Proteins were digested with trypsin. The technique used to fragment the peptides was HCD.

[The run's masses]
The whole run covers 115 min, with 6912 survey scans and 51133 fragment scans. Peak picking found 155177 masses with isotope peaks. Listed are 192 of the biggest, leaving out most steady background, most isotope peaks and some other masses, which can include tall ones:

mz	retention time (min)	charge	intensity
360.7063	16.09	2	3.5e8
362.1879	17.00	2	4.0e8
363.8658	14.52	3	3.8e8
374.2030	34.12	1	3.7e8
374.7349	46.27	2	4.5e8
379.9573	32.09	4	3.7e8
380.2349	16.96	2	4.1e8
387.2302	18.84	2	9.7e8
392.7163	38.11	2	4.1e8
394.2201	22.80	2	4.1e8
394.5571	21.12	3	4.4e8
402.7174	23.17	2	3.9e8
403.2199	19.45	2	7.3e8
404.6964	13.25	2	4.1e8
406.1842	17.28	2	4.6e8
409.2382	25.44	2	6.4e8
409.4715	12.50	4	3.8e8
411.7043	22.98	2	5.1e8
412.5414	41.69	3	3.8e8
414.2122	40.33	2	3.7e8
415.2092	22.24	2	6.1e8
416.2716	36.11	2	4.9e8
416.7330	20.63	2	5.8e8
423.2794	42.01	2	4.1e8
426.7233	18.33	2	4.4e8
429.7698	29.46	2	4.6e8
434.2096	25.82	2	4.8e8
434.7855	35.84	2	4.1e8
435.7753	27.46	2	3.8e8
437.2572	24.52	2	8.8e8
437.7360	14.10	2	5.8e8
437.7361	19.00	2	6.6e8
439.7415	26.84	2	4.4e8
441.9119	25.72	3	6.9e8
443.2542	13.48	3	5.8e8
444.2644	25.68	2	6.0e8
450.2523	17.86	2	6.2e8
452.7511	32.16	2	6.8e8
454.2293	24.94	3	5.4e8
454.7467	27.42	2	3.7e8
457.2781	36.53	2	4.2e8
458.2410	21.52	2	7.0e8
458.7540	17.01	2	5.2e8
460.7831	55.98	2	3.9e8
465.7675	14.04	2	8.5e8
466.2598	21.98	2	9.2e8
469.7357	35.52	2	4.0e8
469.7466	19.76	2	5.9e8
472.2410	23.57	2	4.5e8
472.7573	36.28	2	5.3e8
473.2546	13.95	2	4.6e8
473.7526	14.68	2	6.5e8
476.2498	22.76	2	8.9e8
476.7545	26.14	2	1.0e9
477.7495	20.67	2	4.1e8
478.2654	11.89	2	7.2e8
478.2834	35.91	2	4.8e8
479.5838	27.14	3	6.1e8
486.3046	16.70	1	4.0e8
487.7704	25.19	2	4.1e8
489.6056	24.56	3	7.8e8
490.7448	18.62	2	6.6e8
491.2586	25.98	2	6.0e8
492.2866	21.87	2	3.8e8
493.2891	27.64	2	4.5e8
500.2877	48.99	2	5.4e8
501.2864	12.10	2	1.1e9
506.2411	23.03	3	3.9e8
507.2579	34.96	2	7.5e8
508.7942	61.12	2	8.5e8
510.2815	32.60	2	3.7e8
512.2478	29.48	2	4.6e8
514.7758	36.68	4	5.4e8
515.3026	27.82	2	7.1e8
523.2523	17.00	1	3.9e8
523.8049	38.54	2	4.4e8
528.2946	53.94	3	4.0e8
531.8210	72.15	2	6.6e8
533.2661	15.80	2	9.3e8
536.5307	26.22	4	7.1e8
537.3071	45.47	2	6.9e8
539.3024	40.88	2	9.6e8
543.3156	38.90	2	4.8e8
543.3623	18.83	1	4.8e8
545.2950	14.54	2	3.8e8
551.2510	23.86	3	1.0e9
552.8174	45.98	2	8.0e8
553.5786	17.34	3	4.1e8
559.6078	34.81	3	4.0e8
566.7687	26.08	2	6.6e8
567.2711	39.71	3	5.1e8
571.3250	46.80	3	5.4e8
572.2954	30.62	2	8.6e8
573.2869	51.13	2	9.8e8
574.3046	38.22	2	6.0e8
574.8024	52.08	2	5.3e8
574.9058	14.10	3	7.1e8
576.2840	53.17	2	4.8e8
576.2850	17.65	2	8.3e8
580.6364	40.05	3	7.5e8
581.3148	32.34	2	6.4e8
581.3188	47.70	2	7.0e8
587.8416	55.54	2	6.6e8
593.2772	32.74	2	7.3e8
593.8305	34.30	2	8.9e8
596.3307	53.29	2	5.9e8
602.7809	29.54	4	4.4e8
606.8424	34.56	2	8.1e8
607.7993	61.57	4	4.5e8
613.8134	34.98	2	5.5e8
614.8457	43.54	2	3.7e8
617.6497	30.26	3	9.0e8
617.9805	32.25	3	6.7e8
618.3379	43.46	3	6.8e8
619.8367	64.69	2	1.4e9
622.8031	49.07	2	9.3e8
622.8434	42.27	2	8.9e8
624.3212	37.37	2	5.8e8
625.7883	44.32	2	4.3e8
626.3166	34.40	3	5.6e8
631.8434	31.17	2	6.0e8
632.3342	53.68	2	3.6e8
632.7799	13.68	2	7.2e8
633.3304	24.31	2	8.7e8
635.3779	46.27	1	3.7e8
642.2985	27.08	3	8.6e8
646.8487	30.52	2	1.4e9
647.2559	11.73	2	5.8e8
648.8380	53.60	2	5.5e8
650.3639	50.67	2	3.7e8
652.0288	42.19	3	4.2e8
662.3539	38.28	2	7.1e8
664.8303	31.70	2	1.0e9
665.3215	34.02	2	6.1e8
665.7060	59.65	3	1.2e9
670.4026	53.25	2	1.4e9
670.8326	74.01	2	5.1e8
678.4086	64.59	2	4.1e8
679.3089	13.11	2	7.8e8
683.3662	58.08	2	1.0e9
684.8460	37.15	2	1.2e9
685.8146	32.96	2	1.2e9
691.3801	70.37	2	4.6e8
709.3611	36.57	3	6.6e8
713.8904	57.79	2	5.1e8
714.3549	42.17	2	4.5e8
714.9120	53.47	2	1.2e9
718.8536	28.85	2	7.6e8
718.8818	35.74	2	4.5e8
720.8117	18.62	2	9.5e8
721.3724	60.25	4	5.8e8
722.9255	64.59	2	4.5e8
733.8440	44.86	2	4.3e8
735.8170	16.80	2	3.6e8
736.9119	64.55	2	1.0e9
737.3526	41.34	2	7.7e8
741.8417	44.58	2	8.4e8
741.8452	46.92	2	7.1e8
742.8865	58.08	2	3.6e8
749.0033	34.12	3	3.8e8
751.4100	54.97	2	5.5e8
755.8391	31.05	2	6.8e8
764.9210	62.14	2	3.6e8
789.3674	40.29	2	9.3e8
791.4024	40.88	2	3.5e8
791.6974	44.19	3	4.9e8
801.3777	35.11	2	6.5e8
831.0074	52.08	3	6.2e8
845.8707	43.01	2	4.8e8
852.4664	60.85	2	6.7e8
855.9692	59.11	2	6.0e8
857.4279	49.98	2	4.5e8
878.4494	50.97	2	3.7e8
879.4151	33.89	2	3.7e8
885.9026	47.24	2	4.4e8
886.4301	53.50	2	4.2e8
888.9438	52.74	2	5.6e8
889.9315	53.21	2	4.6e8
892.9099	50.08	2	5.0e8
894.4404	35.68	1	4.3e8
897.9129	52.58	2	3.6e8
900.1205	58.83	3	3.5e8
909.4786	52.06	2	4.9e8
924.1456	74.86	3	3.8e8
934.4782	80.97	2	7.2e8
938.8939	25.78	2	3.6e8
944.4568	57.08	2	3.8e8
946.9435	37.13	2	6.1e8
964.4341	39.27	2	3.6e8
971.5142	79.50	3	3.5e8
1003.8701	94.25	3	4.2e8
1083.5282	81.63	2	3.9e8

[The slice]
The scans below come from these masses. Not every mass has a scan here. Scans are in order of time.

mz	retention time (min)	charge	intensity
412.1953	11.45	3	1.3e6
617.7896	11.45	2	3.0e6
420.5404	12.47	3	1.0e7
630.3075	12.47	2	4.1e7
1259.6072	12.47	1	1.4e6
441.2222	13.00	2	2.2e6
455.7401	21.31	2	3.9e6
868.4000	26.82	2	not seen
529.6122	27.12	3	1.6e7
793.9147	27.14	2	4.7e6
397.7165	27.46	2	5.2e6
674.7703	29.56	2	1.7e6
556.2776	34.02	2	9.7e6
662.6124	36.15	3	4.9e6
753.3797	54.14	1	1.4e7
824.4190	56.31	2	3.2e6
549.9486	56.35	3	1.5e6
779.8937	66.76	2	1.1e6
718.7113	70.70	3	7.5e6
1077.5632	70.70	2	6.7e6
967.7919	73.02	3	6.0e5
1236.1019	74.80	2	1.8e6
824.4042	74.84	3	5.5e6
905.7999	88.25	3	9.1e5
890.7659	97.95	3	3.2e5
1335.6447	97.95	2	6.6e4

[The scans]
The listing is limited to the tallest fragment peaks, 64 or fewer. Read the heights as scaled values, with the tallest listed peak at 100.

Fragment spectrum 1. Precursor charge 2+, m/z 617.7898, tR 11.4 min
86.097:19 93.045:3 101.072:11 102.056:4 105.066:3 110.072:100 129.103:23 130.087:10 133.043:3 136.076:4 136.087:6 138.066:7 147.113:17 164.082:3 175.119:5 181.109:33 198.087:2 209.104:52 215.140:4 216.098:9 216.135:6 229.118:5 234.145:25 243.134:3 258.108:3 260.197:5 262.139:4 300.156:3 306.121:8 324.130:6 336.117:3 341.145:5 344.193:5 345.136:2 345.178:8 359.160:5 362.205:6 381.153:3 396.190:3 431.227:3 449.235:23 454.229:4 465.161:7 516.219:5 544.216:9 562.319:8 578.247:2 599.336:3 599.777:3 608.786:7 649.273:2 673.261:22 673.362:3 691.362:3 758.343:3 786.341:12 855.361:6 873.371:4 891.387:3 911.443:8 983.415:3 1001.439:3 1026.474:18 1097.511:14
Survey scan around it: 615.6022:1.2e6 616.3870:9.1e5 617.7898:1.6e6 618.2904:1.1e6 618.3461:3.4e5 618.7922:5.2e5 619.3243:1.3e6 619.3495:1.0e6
Interpreted peaks:
- 147.113: y1
- 234.145: y2
- 362.205: y3
- 449.235: y4
- 562.319: y5
- 691.362: y6
- 911.443: y8
- 1026.474: y9
- 1097.511: y10
- 209.104: b2
- 324.130: b3
- 381.153: b4
- 544.216: b5
- 673.261: b6
- 786.341: b7
- 873.371: b8
- 1001.439: b9
- 129.103: y1-H2O
- 130.087: y1-NH3
- 216.135: y2-H2O
- 344.193: y3-H2O
- 345.178: y3-NH3
- 431.227: y4-H2O
- 306.121: b3-H2O
- 855.361: b8-H2O
- 983.415: b9-H2O
- 181.109: a2
- 516.219: a5
- 758.343: a7
- 608.786: prec-H2O(2+)
- 198.087: internal-SQ-H2O
- 215.140: internal-EI-CO
- 216.098: internal-SQ
- 243.134: internal-EI
- 336.117: internal-DGY
- 465.161: internal-DGYE
- 86.097: imm. L/I
- 101.072: imm. Q
- 102.056: imm. E
- 110.072: imm. H
- 136.076: imm. Y
Putative IDs:
#1 HADGYEISQSK [0.99]

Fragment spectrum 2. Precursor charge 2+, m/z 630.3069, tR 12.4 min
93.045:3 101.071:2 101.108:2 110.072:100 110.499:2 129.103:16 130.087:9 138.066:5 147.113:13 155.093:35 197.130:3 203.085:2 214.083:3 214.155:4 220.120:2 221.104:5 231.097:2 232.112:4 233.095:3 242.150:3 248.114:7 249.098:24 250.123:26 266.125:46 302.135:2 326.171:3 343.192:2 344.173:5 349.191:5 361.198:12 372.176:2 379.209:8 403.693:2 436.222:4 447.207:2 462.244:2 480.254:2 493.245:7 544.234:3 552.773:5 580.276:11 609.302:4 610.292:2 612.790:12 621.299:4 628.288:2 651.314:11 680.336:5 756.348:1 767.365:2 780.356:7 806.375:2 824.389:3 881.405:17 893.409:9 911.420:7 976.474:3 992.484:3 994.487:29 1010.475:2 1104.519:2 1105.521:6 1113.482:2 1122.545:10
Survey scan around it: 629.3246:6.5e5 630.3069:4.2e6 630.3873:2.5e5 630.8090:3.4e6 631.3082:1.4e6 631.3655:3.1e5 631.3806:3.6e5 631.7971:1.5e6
Interpreted peaks:
- 147.113: y1
- 250.123: y2
- 349.191: y3
- 436.222: y4
- 493.245: y5
- 580.276: y6
- 651.314: y7
- 780.356: y8
- 881.405: y9
- 994.487: y10
- 1122.545: y11
- 266.125: b2
- 379.209: b3
- 480.254: b4
- 609.302: b5
- 680.336: b6
- 767.365: b7
- 824.389: b8
- 911.420: b9
- 129.103: y1-H2O
- 130.087: y1-NH3
- 232.112: y2-H2O
- 233.095: y2-NH3
- 976.474: y10-H2O
- 1105.521: y11-NH3
- 552.773: y11-H2O(2+)
- 248.114: b2-H2O
- 249.098: b2-NH3
- 361.198: b3-H2O
- 462.244: b4-H2O
- 806.375: b8-H2O
- 403.693: b8-H2O(2+)
- 893.409: b9-H2O
- 447.207: b9-H2O(2+)
- 992.484: b10-H2O
- 621.299: prec-H2O(2+)
- 203.085: internal-VC
- 214.155: internal-QL-CO
- 231.097: internal-TE
- 242.150: internal-QL
- 302.135: internal-TEA
- 101.071: imm. Q
- 101.108: imm. K
- 110.072: imm. H
Putative IDs:
#1 HQLTEASGSVCK [0.99]

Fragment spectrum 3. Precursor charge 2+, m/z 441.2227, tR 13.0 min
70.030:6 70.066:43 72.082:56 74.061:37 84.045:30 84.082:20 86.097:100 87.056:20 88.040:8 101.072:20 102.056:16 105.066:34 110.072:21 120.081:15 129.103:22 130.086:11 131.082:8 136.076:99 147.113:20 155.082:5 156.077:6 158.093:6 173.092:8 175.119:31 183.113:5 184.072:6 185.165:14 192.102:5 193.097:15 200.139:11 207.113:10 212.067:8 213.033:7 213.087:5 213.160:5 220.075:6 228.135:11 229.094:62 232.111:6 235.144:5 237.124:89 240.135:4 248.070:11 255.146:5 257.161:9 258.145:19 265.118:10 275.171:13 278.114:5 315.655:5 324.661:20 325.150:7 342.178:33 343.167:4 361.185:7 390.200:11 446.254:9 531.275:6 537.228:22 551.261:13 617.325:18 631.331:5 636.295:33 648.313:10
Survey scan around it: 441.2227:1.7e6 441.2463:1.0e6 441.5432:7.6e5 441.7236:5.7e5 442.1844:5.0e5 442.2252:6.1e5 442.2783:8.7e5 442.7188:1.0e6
Interpreted peaks:
- 147.113: y1
- 275.171: y2
- 390.200: y3
- 617.325: y5
- 265.118: b2
- 129.103: y1-H2O
- 130.086: y1-NH3
- 257.161: y2-H2O
- 258.145: y2-NH3
- 74.061: a1
- 237.124: a2
- 84.045: imm. Q-NH3
- 84.082: imm. K-NH3
- 86.097: imm. L/I
- 87.056: imm. N
- 88.040: imm. D
- 101.072: imm. Q
- 136.076: imm. Y
Putative IDs:
#1 TYNIDQK [0.95]

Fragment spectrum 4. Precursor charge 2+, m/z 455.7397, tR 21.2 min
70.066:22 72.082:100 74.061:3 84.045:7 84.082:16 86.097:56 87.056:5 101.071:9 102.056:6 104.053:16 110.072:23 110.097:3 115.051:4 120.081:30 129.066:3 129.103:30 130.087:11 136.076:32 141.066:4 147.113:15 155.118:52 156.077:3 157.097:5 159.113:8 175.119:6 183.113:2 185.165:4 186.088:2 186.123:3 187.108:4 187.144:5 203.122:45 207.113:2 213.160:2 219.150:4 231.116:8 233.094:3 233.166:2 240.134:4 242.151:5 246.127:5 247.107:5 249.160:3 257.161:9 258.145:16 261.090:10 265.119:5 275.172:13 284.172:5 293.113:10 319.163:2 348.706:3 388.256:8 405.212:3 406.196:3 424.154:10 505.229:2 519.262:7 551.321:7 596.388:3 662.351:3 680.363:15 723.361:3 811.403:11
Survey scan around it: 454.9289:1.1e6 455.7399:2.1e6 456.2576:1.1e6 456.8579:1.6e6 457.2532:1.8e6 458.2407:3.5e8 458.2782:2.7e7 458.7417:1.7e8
Interpreted peaks:
- 147.113: y1
- 275.172: y2
- 388.256: y3
- 551.321: y4
- 680.363: y5
- 811.403: y6
- 231.116: b2
- 129.103: y1-H2O
- 130.087: y1-NH3
- 257.161: y2-H2O
- 258.145: y2-NH3
- 662.351: y5-H2O
- 203.122: a2
- 233.094: internal-ME-CO
- 242.151: internal-IQ
- 261.090: internal-ME
- 265.119: internal-EY-CO
- 293.113: internal-EY
- 405.212: internal-YIQ
- 406.196: internal-EYI
- 424.154: internal-MEY
- 72.082: imm. V
- 84.045: imm. E-H2O
- 84.082: imm. K-NH3
- 86.097: imm. L/I
- 101.071: imm. Q
- 102.056: imm. E
- 104.053: imm. M
- 136.076: imm. Y
Putative IDs:
#1 VMEYIQK [0.99]

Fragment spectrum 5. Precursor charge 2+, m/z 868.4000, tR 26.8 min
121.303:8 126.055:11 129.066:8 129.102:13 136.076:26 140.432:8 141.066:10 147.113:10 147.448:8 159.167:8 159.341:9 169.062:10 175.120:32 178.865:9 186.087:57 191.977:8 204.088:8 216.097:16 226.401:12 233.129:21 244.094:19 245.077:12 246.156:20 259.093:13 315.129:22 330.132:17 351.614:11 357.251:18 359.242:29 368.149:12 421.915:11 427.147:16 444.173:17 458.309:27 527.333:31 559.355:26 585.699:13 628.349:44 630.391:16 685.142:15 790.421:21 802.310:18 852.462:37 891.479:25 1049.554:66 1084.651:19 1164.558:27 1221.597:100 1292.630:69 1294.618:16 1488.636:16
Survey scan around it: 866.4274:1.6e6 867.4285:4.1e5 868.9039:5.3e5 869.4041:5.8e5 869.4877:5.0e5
Interpreted peaks:
- 175.120: y1
- 246.156: y2
- 359.242: y3
- 458.309: y4
- 559.355: y5
- 630.391: y6
- 790.421: y7
- 891.479: y8
- 1049.554: y10
- 1164.558: y11
- 1221.597: y12
- 1292.630: y13
- 186.087: b2
- 315.129: b3
- 444.173: b4
- 169.062: b2-NH3
- 427.147: b4-NH3
- 129.066: internal-AG
- 216.097: internal-NE-CO
- 244.094: internal-NE
- 259.093: internal-EE
- 330.132: internal-EEA
Putative IDs:
#1 ANEEAGDGTTC(+57.02)ATVLAR [0.99]

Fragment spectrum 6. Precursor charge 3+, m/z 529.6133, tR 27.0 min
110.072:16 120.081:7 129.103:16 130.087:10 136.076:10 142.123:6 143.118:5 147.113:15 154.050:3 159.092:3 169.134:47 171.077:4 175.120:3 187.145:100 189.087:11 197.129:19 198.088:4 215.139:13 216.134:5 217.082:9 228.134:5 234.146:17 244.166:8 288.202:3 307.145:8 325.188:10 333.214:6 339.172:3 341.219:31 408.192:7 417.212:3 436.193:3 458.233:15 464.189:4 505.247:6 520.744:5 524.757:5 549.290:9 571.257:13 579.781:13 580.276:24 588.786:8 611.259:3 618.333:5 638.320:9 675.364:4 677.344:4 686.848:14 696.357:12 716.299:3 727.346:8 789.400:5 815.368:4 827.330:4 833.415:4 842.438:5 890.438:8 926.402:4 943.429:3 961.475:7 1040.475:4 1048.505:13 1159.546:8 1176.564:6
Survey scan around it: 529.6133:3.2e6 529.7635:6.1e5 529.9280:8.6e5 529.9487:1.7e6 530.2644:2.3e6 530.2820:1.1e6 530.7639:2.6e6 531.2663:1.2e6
Interpreted peaks:
- 147.113: y1
- 234.146: y2
- 333.214: y3
- 549.290: y5
- 696.357: y6
- 833.415: y7
- 417.212: y7(2+)
- 890.438: y8
- 961.475: y9
- 1048.505: y10
- 524.757: y10(2+)
- 1176.564: y11
- 588.786: y11(2+)
- 638.320: y12(2+)
- 686.848: y13(2+)
- 458.233: y13(3+)
- 215.139: b2
- 677.344: b13(2+)
- 129.103: y1-H2O
- 130.087: y1-NH3
- 216.134: y2-H2O
- 1159.546: y11-NH3
- 579.781: y11-H2O(2+)
- 580.276: y11-NH3(2+)
- 197.129: b2-H2O
- 187.145: a2
- 189.087: internal-SE-CO
- 217.082: internal-SE
- 228.134: internal-VQ
- 325.188: internal-PVQ
- 110.072: imm. H
- 120.081: imm. F
Putative IDs:
#1 TIPVQSAGHFSEVSK [0.99]

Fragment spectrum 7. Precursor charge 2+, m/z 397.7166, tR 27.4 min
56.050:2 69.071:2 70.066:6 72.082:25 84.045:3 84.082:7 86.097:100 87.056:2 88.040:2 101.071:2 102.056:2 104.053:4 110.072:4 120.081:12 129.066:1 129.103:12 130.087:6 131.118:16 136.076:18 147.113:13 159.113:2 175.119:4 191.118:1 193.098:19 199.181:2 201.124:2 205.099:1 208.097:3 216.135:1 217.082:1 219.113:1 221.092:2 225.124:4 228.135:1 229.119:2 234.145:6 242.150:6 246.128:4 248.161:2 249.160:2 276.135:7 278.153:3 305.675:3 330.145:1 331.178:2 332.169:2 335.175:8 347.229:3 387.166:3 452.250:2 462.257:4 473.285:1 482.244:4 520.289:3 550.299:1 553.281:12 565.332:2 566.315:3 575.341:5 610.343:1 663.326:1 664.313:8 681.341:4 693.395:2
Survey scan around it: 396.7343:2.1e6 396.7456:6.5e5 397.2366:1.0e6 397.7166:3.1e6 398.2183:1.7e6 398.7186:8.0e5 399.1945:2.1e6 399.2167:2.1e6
Interpreted peaks:
- 147.113: y1
- 278.153: y2
- 335.175: y3
- 482.244: y4
- 553.281: y5
- 681.341: y6
- 242.150: b2
- 129.103: y1-H2O
- 130.087: y1-NH3
- 664.313: y6-NH3
- 225.124: b2-NH3
- 191.118: internal-AF-CO
- 205.099: internal-FG
- 219.113: internal-AF
- 276.135: internal-AFG
- 84.045: imm. Q-NH3
- 84.082: imm. K-NH3
- 86.097: imm. L/I
- 101.071: imm. Q
- 104.053: imm. M
- 120.081: imm. F
Putative IDs:
#1 LQAFGMK [0.99]

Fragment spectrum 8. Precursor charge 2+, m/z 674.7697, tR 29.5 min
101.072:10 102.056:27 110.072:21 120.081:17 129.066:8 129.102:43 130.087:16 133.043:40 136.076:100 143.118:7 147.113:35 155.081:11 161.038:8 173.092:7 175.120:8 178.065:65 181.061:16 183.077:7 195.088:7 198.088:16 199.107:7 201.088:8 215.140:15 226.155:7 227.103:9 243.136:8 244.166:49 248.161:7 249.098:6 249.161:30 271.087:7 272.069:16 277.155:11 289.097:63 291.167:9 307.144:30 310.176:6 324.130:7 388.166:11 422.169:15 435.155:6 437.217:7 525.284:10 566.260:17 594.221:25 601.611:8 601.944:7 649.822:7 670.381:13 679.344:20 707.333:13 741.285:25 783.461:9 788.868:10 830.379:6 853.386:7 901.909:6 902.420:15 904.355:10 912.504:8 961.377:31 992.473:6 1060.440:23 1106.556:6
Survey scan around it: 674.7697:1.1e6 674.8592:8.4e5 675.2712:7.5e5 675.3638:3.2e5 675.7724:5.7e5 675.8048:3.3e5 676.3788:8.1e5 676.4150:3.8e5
Interpreted peaks:
- 147.113: y1
- 307.144: y2
- 422.169: y3
- 594.221: y5
- 741.285: y6
- 904.355: y7
- 961.377: y8
- 1060.440: y9
- 289.097: b2
- 388.166: b3
- 129.102: y1-H2O
- 130.087: y1-NH3
- 271.087: b2-H2O
- 272.069: b2-NH3
- 133.043: a1
- 435.155: internal-FGDD
- 101.072: imm. Q
- 120.081: imm. F
- 136.076: imm. Y
Putative IDs:
#1 C(+57.02)QVGYFGDDC(+57.02)K [0.99]

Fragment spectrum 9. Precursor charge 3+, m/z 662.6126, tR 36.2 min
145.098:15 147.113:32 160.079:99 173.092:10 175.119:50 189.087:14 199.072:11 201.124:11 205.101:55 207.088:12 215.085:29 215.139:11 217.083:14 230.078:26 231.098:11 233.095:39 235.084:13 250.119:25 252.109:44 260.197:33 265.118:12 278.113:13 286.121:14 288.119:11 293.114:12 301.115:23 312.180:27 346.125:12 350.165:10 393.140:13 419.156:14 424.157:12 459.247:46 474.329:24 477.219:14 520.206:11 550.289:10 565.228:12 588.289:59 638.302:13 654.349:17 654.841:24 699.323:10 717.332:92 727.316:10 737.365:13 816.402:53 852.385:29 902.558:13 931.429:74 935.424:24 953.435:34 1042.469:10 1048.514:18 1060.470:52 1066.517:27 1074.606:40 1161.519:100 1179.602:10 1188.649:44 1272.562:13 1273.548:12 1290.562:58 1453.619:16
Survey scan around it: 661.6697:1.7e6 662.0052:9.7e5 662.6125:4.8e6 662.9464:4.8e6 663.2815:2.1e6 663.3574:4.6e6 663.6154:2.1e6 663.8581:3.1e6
Interpreted peaks:
- 175.119: y1
- 312.180: y2
- 459.247: y3
- 588.289: y4
- 717.332: y5
- 816.402: y6
- 931.429: y7
- 1060.470: y8
- 1161.519: y9
- 1290.562: y10
- 1453.619: y11
- 727.316: y11(2+)
- 233.095: b2
- 419.156: b4
- 699.323: y5-H2O
- 350.165: y5-H2O(2+)
- 1042.469: y8-H2O
- 1272.562: y10-H2O
- 215.085: b2-H2O
- 286.121: b3-H2O
- 205.101: a2
- 145.098: internal-TA-CO
- 173.092: internal-TA
- 230.078: internal-DN
- 231.098: internal-ET
- 250.119: internal-NY-CO
- 265.118: internal-YE-CO
- 278.113: internal-NY
- 288.119: internal-TAD
- 293.114: internal-YE
- 301.115: internal-ADN
- 346.125: internal-TED
- 393.140: internal-DNY
Putative IDs:
#1 MTADNYETEDVEEFHR [0.99]

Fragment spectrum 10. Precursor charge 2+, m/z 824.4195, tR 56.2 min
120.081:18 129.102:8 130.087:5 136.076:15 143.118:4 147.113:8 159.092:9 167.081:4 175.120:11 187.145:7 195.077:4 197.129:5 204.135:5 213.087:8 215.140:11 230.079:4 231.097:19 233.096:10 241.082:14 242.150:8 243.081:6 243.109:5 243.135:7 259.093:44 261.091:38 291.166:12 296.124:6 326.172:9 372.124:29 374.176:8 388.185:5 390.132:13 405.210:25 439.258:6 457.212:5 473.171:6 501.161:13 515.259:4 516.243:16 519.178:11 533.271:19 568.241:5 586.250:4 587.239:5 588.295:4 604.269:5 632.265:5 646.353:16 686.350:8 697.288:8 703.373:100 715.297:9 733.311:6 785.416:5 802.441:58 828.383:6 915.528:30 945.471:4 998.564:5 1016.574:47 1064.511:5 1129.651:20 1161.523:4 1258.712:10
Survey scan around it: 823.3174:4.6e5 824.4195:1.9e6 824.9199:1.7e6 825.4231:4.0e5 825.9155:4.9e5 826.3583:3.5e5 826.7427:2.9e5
Interpreted peaks:
- 147.113: y1
- 204.135: y2
- 291.166: y3
- 405.210: y4
- 533.271: y5
- 646.353: y6
- 703.373: y7
- 802.441: y8
- 915.528: y9
- 1016.574: y10
- 1129.651: y11
- 1258.712: y12
- 259.093: b2
- 390.132: b3
- 519.178: b4
- 632.265: b5
- 733.311: b6
- 945.471: b8
- 129.102: y1-H2O
- 130.087: y1-NH3
- 388.185: y4-NH3
- 515.259: y5-H2O
- 516.243: y5-NH3
- 686.350: y7-NH3
- 785.416: y8-NH3
- 998.564: y10-H2O
- 241.082: b2-H2O
- 372.124: b3-H2O
- 501.161: b4-H2O
- 715.297: b6-H2O
- 828.383: b7-H2O
- 231.097: a2
- 604.269: a5
- 187.145: internal-LT-CO
- 197.129: internal-LT-H2O
- 215.140: internal-LT
- 233.096: internal-EM-CO
- 242.150: internal-LQ
- 243.081: internal-EM-H2O
- 243.109: internal-QN
- 243.135: internal-EL
- 261.091: internal-EM
- 374.176: internal-MEL
Putative IDs:
#1 EEMELTLVGLQNSGK [0.99]

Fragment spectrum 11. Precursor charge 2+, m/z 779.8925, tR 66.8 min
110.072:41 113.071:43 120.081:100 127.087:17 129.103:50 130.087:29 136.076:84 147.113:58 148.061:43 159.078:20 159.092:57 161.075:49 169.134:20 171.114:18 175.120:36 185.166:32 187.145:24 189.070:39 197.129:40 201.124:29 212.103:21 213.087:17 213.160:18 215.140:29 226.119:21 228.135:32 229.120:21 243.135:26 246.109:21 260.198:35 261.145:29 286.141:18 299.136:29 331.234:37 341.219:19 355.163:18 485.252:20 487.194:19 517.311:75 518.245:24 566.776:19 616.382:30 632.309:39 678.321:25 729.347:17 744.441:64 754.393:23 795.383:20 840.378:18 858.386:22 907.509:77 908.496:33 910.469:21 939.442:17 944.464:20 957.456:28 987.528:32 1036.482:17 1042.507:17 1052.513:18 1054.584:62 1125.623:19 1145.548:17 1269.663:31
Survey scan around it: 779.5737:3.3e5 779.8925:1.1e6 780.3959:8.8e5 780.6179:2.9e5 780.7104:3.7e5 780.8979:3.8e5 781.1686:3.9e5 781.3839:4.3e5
Interpreted peaks:
- 147.113: y1
- 260.198: y2
- 331.234: y3
- 517.311: y4
- 616.382: y5
- 744.441: y7
- 907.509: y8
- 1054.584: y9
- 1269.663: y12
- 189.070: b2
- 129.103: y1-H2O
- 130.087: y1-NH3
- 487.194: b6-H2O
- 161.075: a2
- 159.078: internal-TG
- 171.114: internal-AV
- 228.135: internal-GAV
- 246.109: internal-TGS
- 120.081: imm. F
- 136.076: imm. Y
- 159.092: imm. W
Putative IDs:
#1 GMTGSAFYGAVWALK [0.99]

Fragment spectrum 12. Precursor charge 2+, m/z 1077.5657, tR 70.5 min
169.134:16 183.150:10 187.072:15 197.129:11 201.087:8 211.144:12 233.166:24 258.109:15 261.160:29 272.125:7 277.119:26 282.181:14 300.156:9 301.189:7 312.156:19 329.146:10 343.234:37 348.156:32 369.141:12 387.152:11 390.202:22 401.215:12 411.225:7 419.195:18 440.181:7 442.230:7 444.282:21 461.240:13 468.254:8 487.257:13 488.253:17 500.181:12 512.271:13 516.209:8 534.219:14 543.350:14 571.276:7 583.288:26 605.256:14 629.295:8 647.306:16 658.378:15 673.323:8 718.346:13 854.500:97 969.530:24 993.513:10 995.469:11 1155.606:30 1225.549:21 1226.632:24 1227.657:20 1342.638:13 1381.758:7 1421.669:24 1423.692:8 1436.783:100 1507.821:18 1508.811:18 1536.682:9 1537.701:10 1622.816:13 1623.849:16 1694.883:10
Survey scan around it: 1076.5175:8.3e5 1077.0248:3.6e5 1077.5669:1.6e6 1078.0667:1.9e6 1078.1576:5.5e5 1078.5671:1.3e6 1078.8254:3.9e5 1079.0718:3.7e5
Interpreted peaks:
- 343.234: y3
- 444.282: y4
- 543.350: y5
- 658.378: y6
- 854.500: y8
- 969.530: y9
- 1155.606: y10
- 1226.632: y11
- 1436.783: y13
- 1507.821: y14
- 261.160: b2
- 390.202: b3
- 461.240: b4
- 647.306: b6
- 718.346: b7
- 629.295: b6-H2O
- 233.166: a2
- 169.134: internal-PV-CO
- 183.150: internal-PI-CO
- 187.072: internal-AD
- 197.129: internal-PV
- 201.087: internal-EA
- 211.144: internal-PI
- 258.109: internal-AAD
- 272.125: internal-EAA
- 277.119: internal-FE
- 282.181: internal-API
- 312.156: internal-DPV
- 329.146: internal-AADA
- 348.156: internal-FEA
- 387.152: internal-EAAD
- 411.225: internal-PVDV
- 419.195: internal-FEAA
- 512.271: internal-PVDVT
- 583.288: internal-PIAWD
- 1508.811: y14 M+1
Putative IDs:
#1 IFEAADAPIAWDPVDVTPVK [0.99]

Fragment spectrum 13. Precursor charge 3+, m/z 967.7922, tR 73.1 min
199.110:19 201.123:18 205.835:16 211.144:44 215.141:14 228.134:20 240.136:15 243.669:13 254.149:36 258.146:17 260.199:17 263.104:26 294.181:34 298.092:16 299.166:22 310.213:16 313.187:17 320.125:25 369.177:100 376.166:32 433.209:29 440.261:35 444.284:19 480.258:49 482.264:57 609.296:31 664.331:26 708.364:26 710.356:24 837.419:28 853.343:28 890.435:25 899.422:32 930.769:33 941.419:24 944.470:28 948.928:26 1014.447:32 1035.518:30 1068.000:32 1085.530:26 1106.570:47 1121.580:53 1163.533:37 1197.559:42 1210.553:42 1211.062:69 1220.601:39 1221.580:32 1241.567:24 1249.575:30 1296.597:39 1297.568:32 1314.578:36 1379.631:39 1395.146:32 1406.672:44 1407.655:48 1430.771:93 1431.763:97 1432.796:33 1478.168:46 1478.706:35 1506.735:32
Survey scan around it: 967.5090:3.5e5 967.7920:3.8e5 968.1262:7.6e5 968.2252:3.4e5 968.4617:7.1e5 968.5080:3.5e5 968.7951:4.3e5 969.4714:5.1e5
Interpreted peaks:
- 294.181: y2
- 480.258: y3
- 609.296: y4
- 708.364: y5
- 837.419: y6
- 1106.570: y9
- 1220.601: y10
- 1406.672: y12
- 1210.553: y20(2+)
- 1296.597: y22(2+)
- 211.144: b2
- 310.213: b3
- 482.264: b5
- 710.356: b7
- 890.435: y7-H2O
- 1014.447: y17-NH3(2+)
- 1241.567: b11-H2O
- 254.149: internal-PVG
- 369.177: internal-PVGD
- 1211.062: y20(2+) M+1
Putative IDs:
#1 IPVGDPMFIEC(+57.02)HVDANPTAEVEWFK [0.99]

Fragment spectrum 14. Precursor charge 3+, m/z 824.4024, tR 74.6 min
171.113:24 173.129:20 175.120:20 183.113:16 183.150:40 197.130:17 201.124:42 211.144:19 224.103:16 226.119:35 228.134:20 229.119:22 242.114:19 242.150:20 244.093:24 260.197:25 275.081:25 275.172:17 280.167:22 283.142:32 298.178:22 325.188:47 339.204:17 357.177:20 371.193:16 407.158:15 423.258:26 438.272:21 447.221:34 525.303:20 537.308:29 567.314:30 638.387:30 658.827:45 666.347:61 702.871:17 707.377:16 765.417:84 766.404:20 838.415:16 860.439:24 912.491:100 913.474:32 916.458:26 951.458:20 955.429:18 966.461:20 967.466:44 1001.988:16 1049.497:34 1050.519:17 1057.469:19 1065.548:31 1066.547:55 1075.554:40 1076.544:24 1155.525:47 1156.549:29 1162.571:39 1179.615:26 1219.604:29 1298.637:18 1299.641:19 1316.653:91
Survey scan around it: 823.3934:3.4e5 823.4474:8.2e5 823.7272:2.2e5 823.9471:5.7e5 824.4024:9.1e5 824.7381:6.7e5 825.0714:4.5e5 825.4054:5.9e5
Interpreted peaks:
- 260.197: y2
- 423.258: y3
- 537.308: y4
- 666.347: y5
- 765.417: y6
- 912.491: y7
- 1075.554: y8
- 1162.571: y9
- 1219.604: y10
- 1316.653: y11
- 658.827: y11(2+)
- 201.124: b2
- 298.178: b3
- 525.303: b5
- 638.387: b6
- 1155.525: b10
- 1298.637: y11-H2O
- 1299.641: y11-NH3
- 183.113: b2-H2O
- 280.167: b3-H2O
- 173.129: a2
- 183.150: internal-PI-CO
- 211.144: internal-PI
- 224.103: internal-PGS-H2O
- 228.134: internal-IN
- 229.119: internal-VE
- 242.114: internal-PGS
- 244.093: internal-EN
- 275.081: internal-NC(+57.02)
- 325.188: internal-PIN
- 357.177: internal-NLE
- 407.158: internal-ENY
- 438.272: internal-PINL
- 567.314: internal-PINLE
Putative IDs:
#1 ISPINLENC(+57.02)NPGSYFVENYIK [0.99]

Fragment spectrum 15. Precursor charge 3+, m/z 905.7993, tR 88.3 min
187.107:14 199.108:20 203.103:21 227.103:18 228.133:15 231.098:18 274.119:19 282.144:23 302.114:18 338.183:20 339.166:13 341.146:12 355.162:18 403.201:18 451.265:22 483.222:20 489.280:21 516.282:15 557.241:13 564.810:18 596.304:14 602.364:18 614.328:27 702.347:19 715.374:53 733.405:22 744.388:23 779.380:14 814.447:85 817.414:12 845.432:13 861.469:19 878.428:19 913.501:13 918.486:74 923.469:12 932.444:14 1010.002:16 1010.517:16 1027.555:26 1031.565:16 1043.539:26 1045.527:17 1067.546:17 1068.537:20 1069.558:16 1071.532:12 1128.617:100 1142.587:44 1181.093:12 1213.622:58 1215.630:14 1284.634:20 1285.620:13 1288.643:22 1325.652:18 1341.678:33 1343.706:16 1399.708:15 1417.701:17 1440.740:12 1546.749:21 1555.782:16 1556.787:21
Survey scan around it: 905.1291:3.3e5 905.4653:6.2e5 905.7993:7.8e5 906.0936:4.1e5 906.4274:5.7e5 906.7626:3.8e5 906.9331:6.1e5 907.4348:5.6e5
Interpreted peaks:
- 338.183: y2
- 451.265: y3
- 614.328: y4
- 715.374: y5
- 814.447: y6
- 913.501: y7
- 1027.555: y8
- 1142.587: y9
- 1213.622: y10
- 1341.678: y11
- 1440.740: y12
- 1555.782: y13
- 231.098: b2
- 932.444: b9
- 1045.527: b10
- 1010.517: y8-NH3
- 918.486: y16-NH3(2+)
- 203.103: a2
- 403.201: internal-PSFA
- 516.282: internal-PSFAL
- 1556.787: y13 M+1
Putative IDs:
#1 TEPTTPSFALLDVQADNVVTYLYR isolated at M+2 [0.99]

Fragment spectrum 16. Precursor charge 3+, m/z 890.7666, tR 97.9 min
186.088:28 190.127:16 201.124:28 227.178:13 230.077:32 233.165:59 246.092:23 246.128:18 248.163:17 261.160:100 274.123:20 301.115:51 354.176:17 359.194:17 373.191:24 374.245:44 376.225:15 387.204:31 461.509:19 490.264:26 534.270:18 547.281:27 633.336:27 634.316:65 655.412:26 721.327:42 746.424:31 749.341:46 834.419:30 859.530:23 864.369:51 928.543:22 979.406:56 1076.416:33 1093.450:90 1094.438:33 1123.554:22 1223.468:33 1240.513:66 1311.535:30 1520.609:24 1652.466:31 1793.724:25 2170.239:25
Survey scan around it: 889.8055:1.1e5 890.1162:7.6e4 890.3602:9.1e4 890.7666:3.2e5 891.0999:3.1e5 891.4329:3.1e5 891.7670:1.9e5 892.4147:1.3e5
Interpreted peaks:
- 248.163: y2
- 376.225: y3
- 490.264: y4
- 547.281: y5
- 634.316: y6
- 749.341: y7
- 864.369: y8
- 979.406: y9
- 1093.450: y10
- 1240.513: y11
- 1311.535: y12
- 261.160: b2
- 374.245: b3
- 633.336: b5
- 746.424: b6
- 359.194: y3-NH3
- 1076.416: y10-NH3
- 1223.468: y11-NH3
- 1793.724: y17-H2O
- 928.543: b8-H2O
- 233.165: a2
- 186.088: internal-AN
- 201.124: internal-LS
- 227.178: internal-LL
- 230.077: internal-ND
- 246.128: internal-C(+57.02)L-CO
- 274.123: internal-C(+57.02)L
- 301.115: internal-AND
- 373.191: internal-LVC(+57.02)
- 387.204: internal-C(+57.02)LL
Putative IDs:
#1 IFLVC(+57.02)LLSIANDAFNDDDSGNQTK [0.99]

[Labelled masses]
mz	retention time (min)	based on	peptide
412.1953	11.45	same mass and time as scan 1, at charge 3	HADGYEISQSK
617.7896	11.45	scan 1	HADGYEISQSK
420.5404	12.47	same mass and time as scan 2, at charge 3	HQLTEASGSVCK
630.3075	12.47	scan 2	HQLTEASGSVCK
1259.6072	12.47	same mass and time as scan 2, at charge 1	HQLTEASGSVCK
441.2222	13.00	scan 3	TYNIDQK
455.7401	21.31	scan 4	VMEYIQK
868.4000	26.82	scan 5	ANEEAGDGTTC(+57.02)ATVLAR
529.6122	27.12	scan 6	TIPVQSAGHFSEVSK
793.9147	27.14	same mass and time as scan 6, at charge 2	TIPVQSAGHFSEVSK
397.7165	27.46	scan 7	LQAFGMK
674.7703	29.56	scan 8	C(+57.02)QVGYFGDDC(+57.02)K
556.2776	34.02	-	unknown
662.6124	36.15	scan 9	MTADNYETEDVEEFHR
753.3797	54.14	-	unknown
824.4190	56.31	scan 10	EEMELTLVGLQNSGK
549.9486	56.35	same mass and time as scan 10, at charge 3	EEMELTLVGLQNSGK
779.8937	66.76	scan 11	GMTGSAFYGAVWALK
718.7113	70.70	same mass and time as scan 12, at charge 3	IFEAADAPIAWDPVDVTPVK
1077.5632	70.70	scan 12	IFEAADAPIAWDPVDVTPVK
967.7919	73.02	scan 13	IPVGDPMFIEC(+57.02)HVDANPTAEVEWFK
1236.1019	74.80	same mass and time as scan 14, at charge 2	ISPINLENC(+57.02)NPGSYFVENYIK
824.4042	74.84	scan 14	ISPINLENC(+57.02)NPGSYFVENYIK
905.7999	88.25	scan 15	TEPTTPSFALLDVQADNVVTYLYR isolated at M+2
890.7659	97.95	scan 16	IFLVC(+57.02)LLSIANDAFNDDDSGNQTK
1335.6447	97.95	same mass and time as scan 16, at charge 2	IFLVC(+57.02)LLSIANDAFNDDDSGNQTK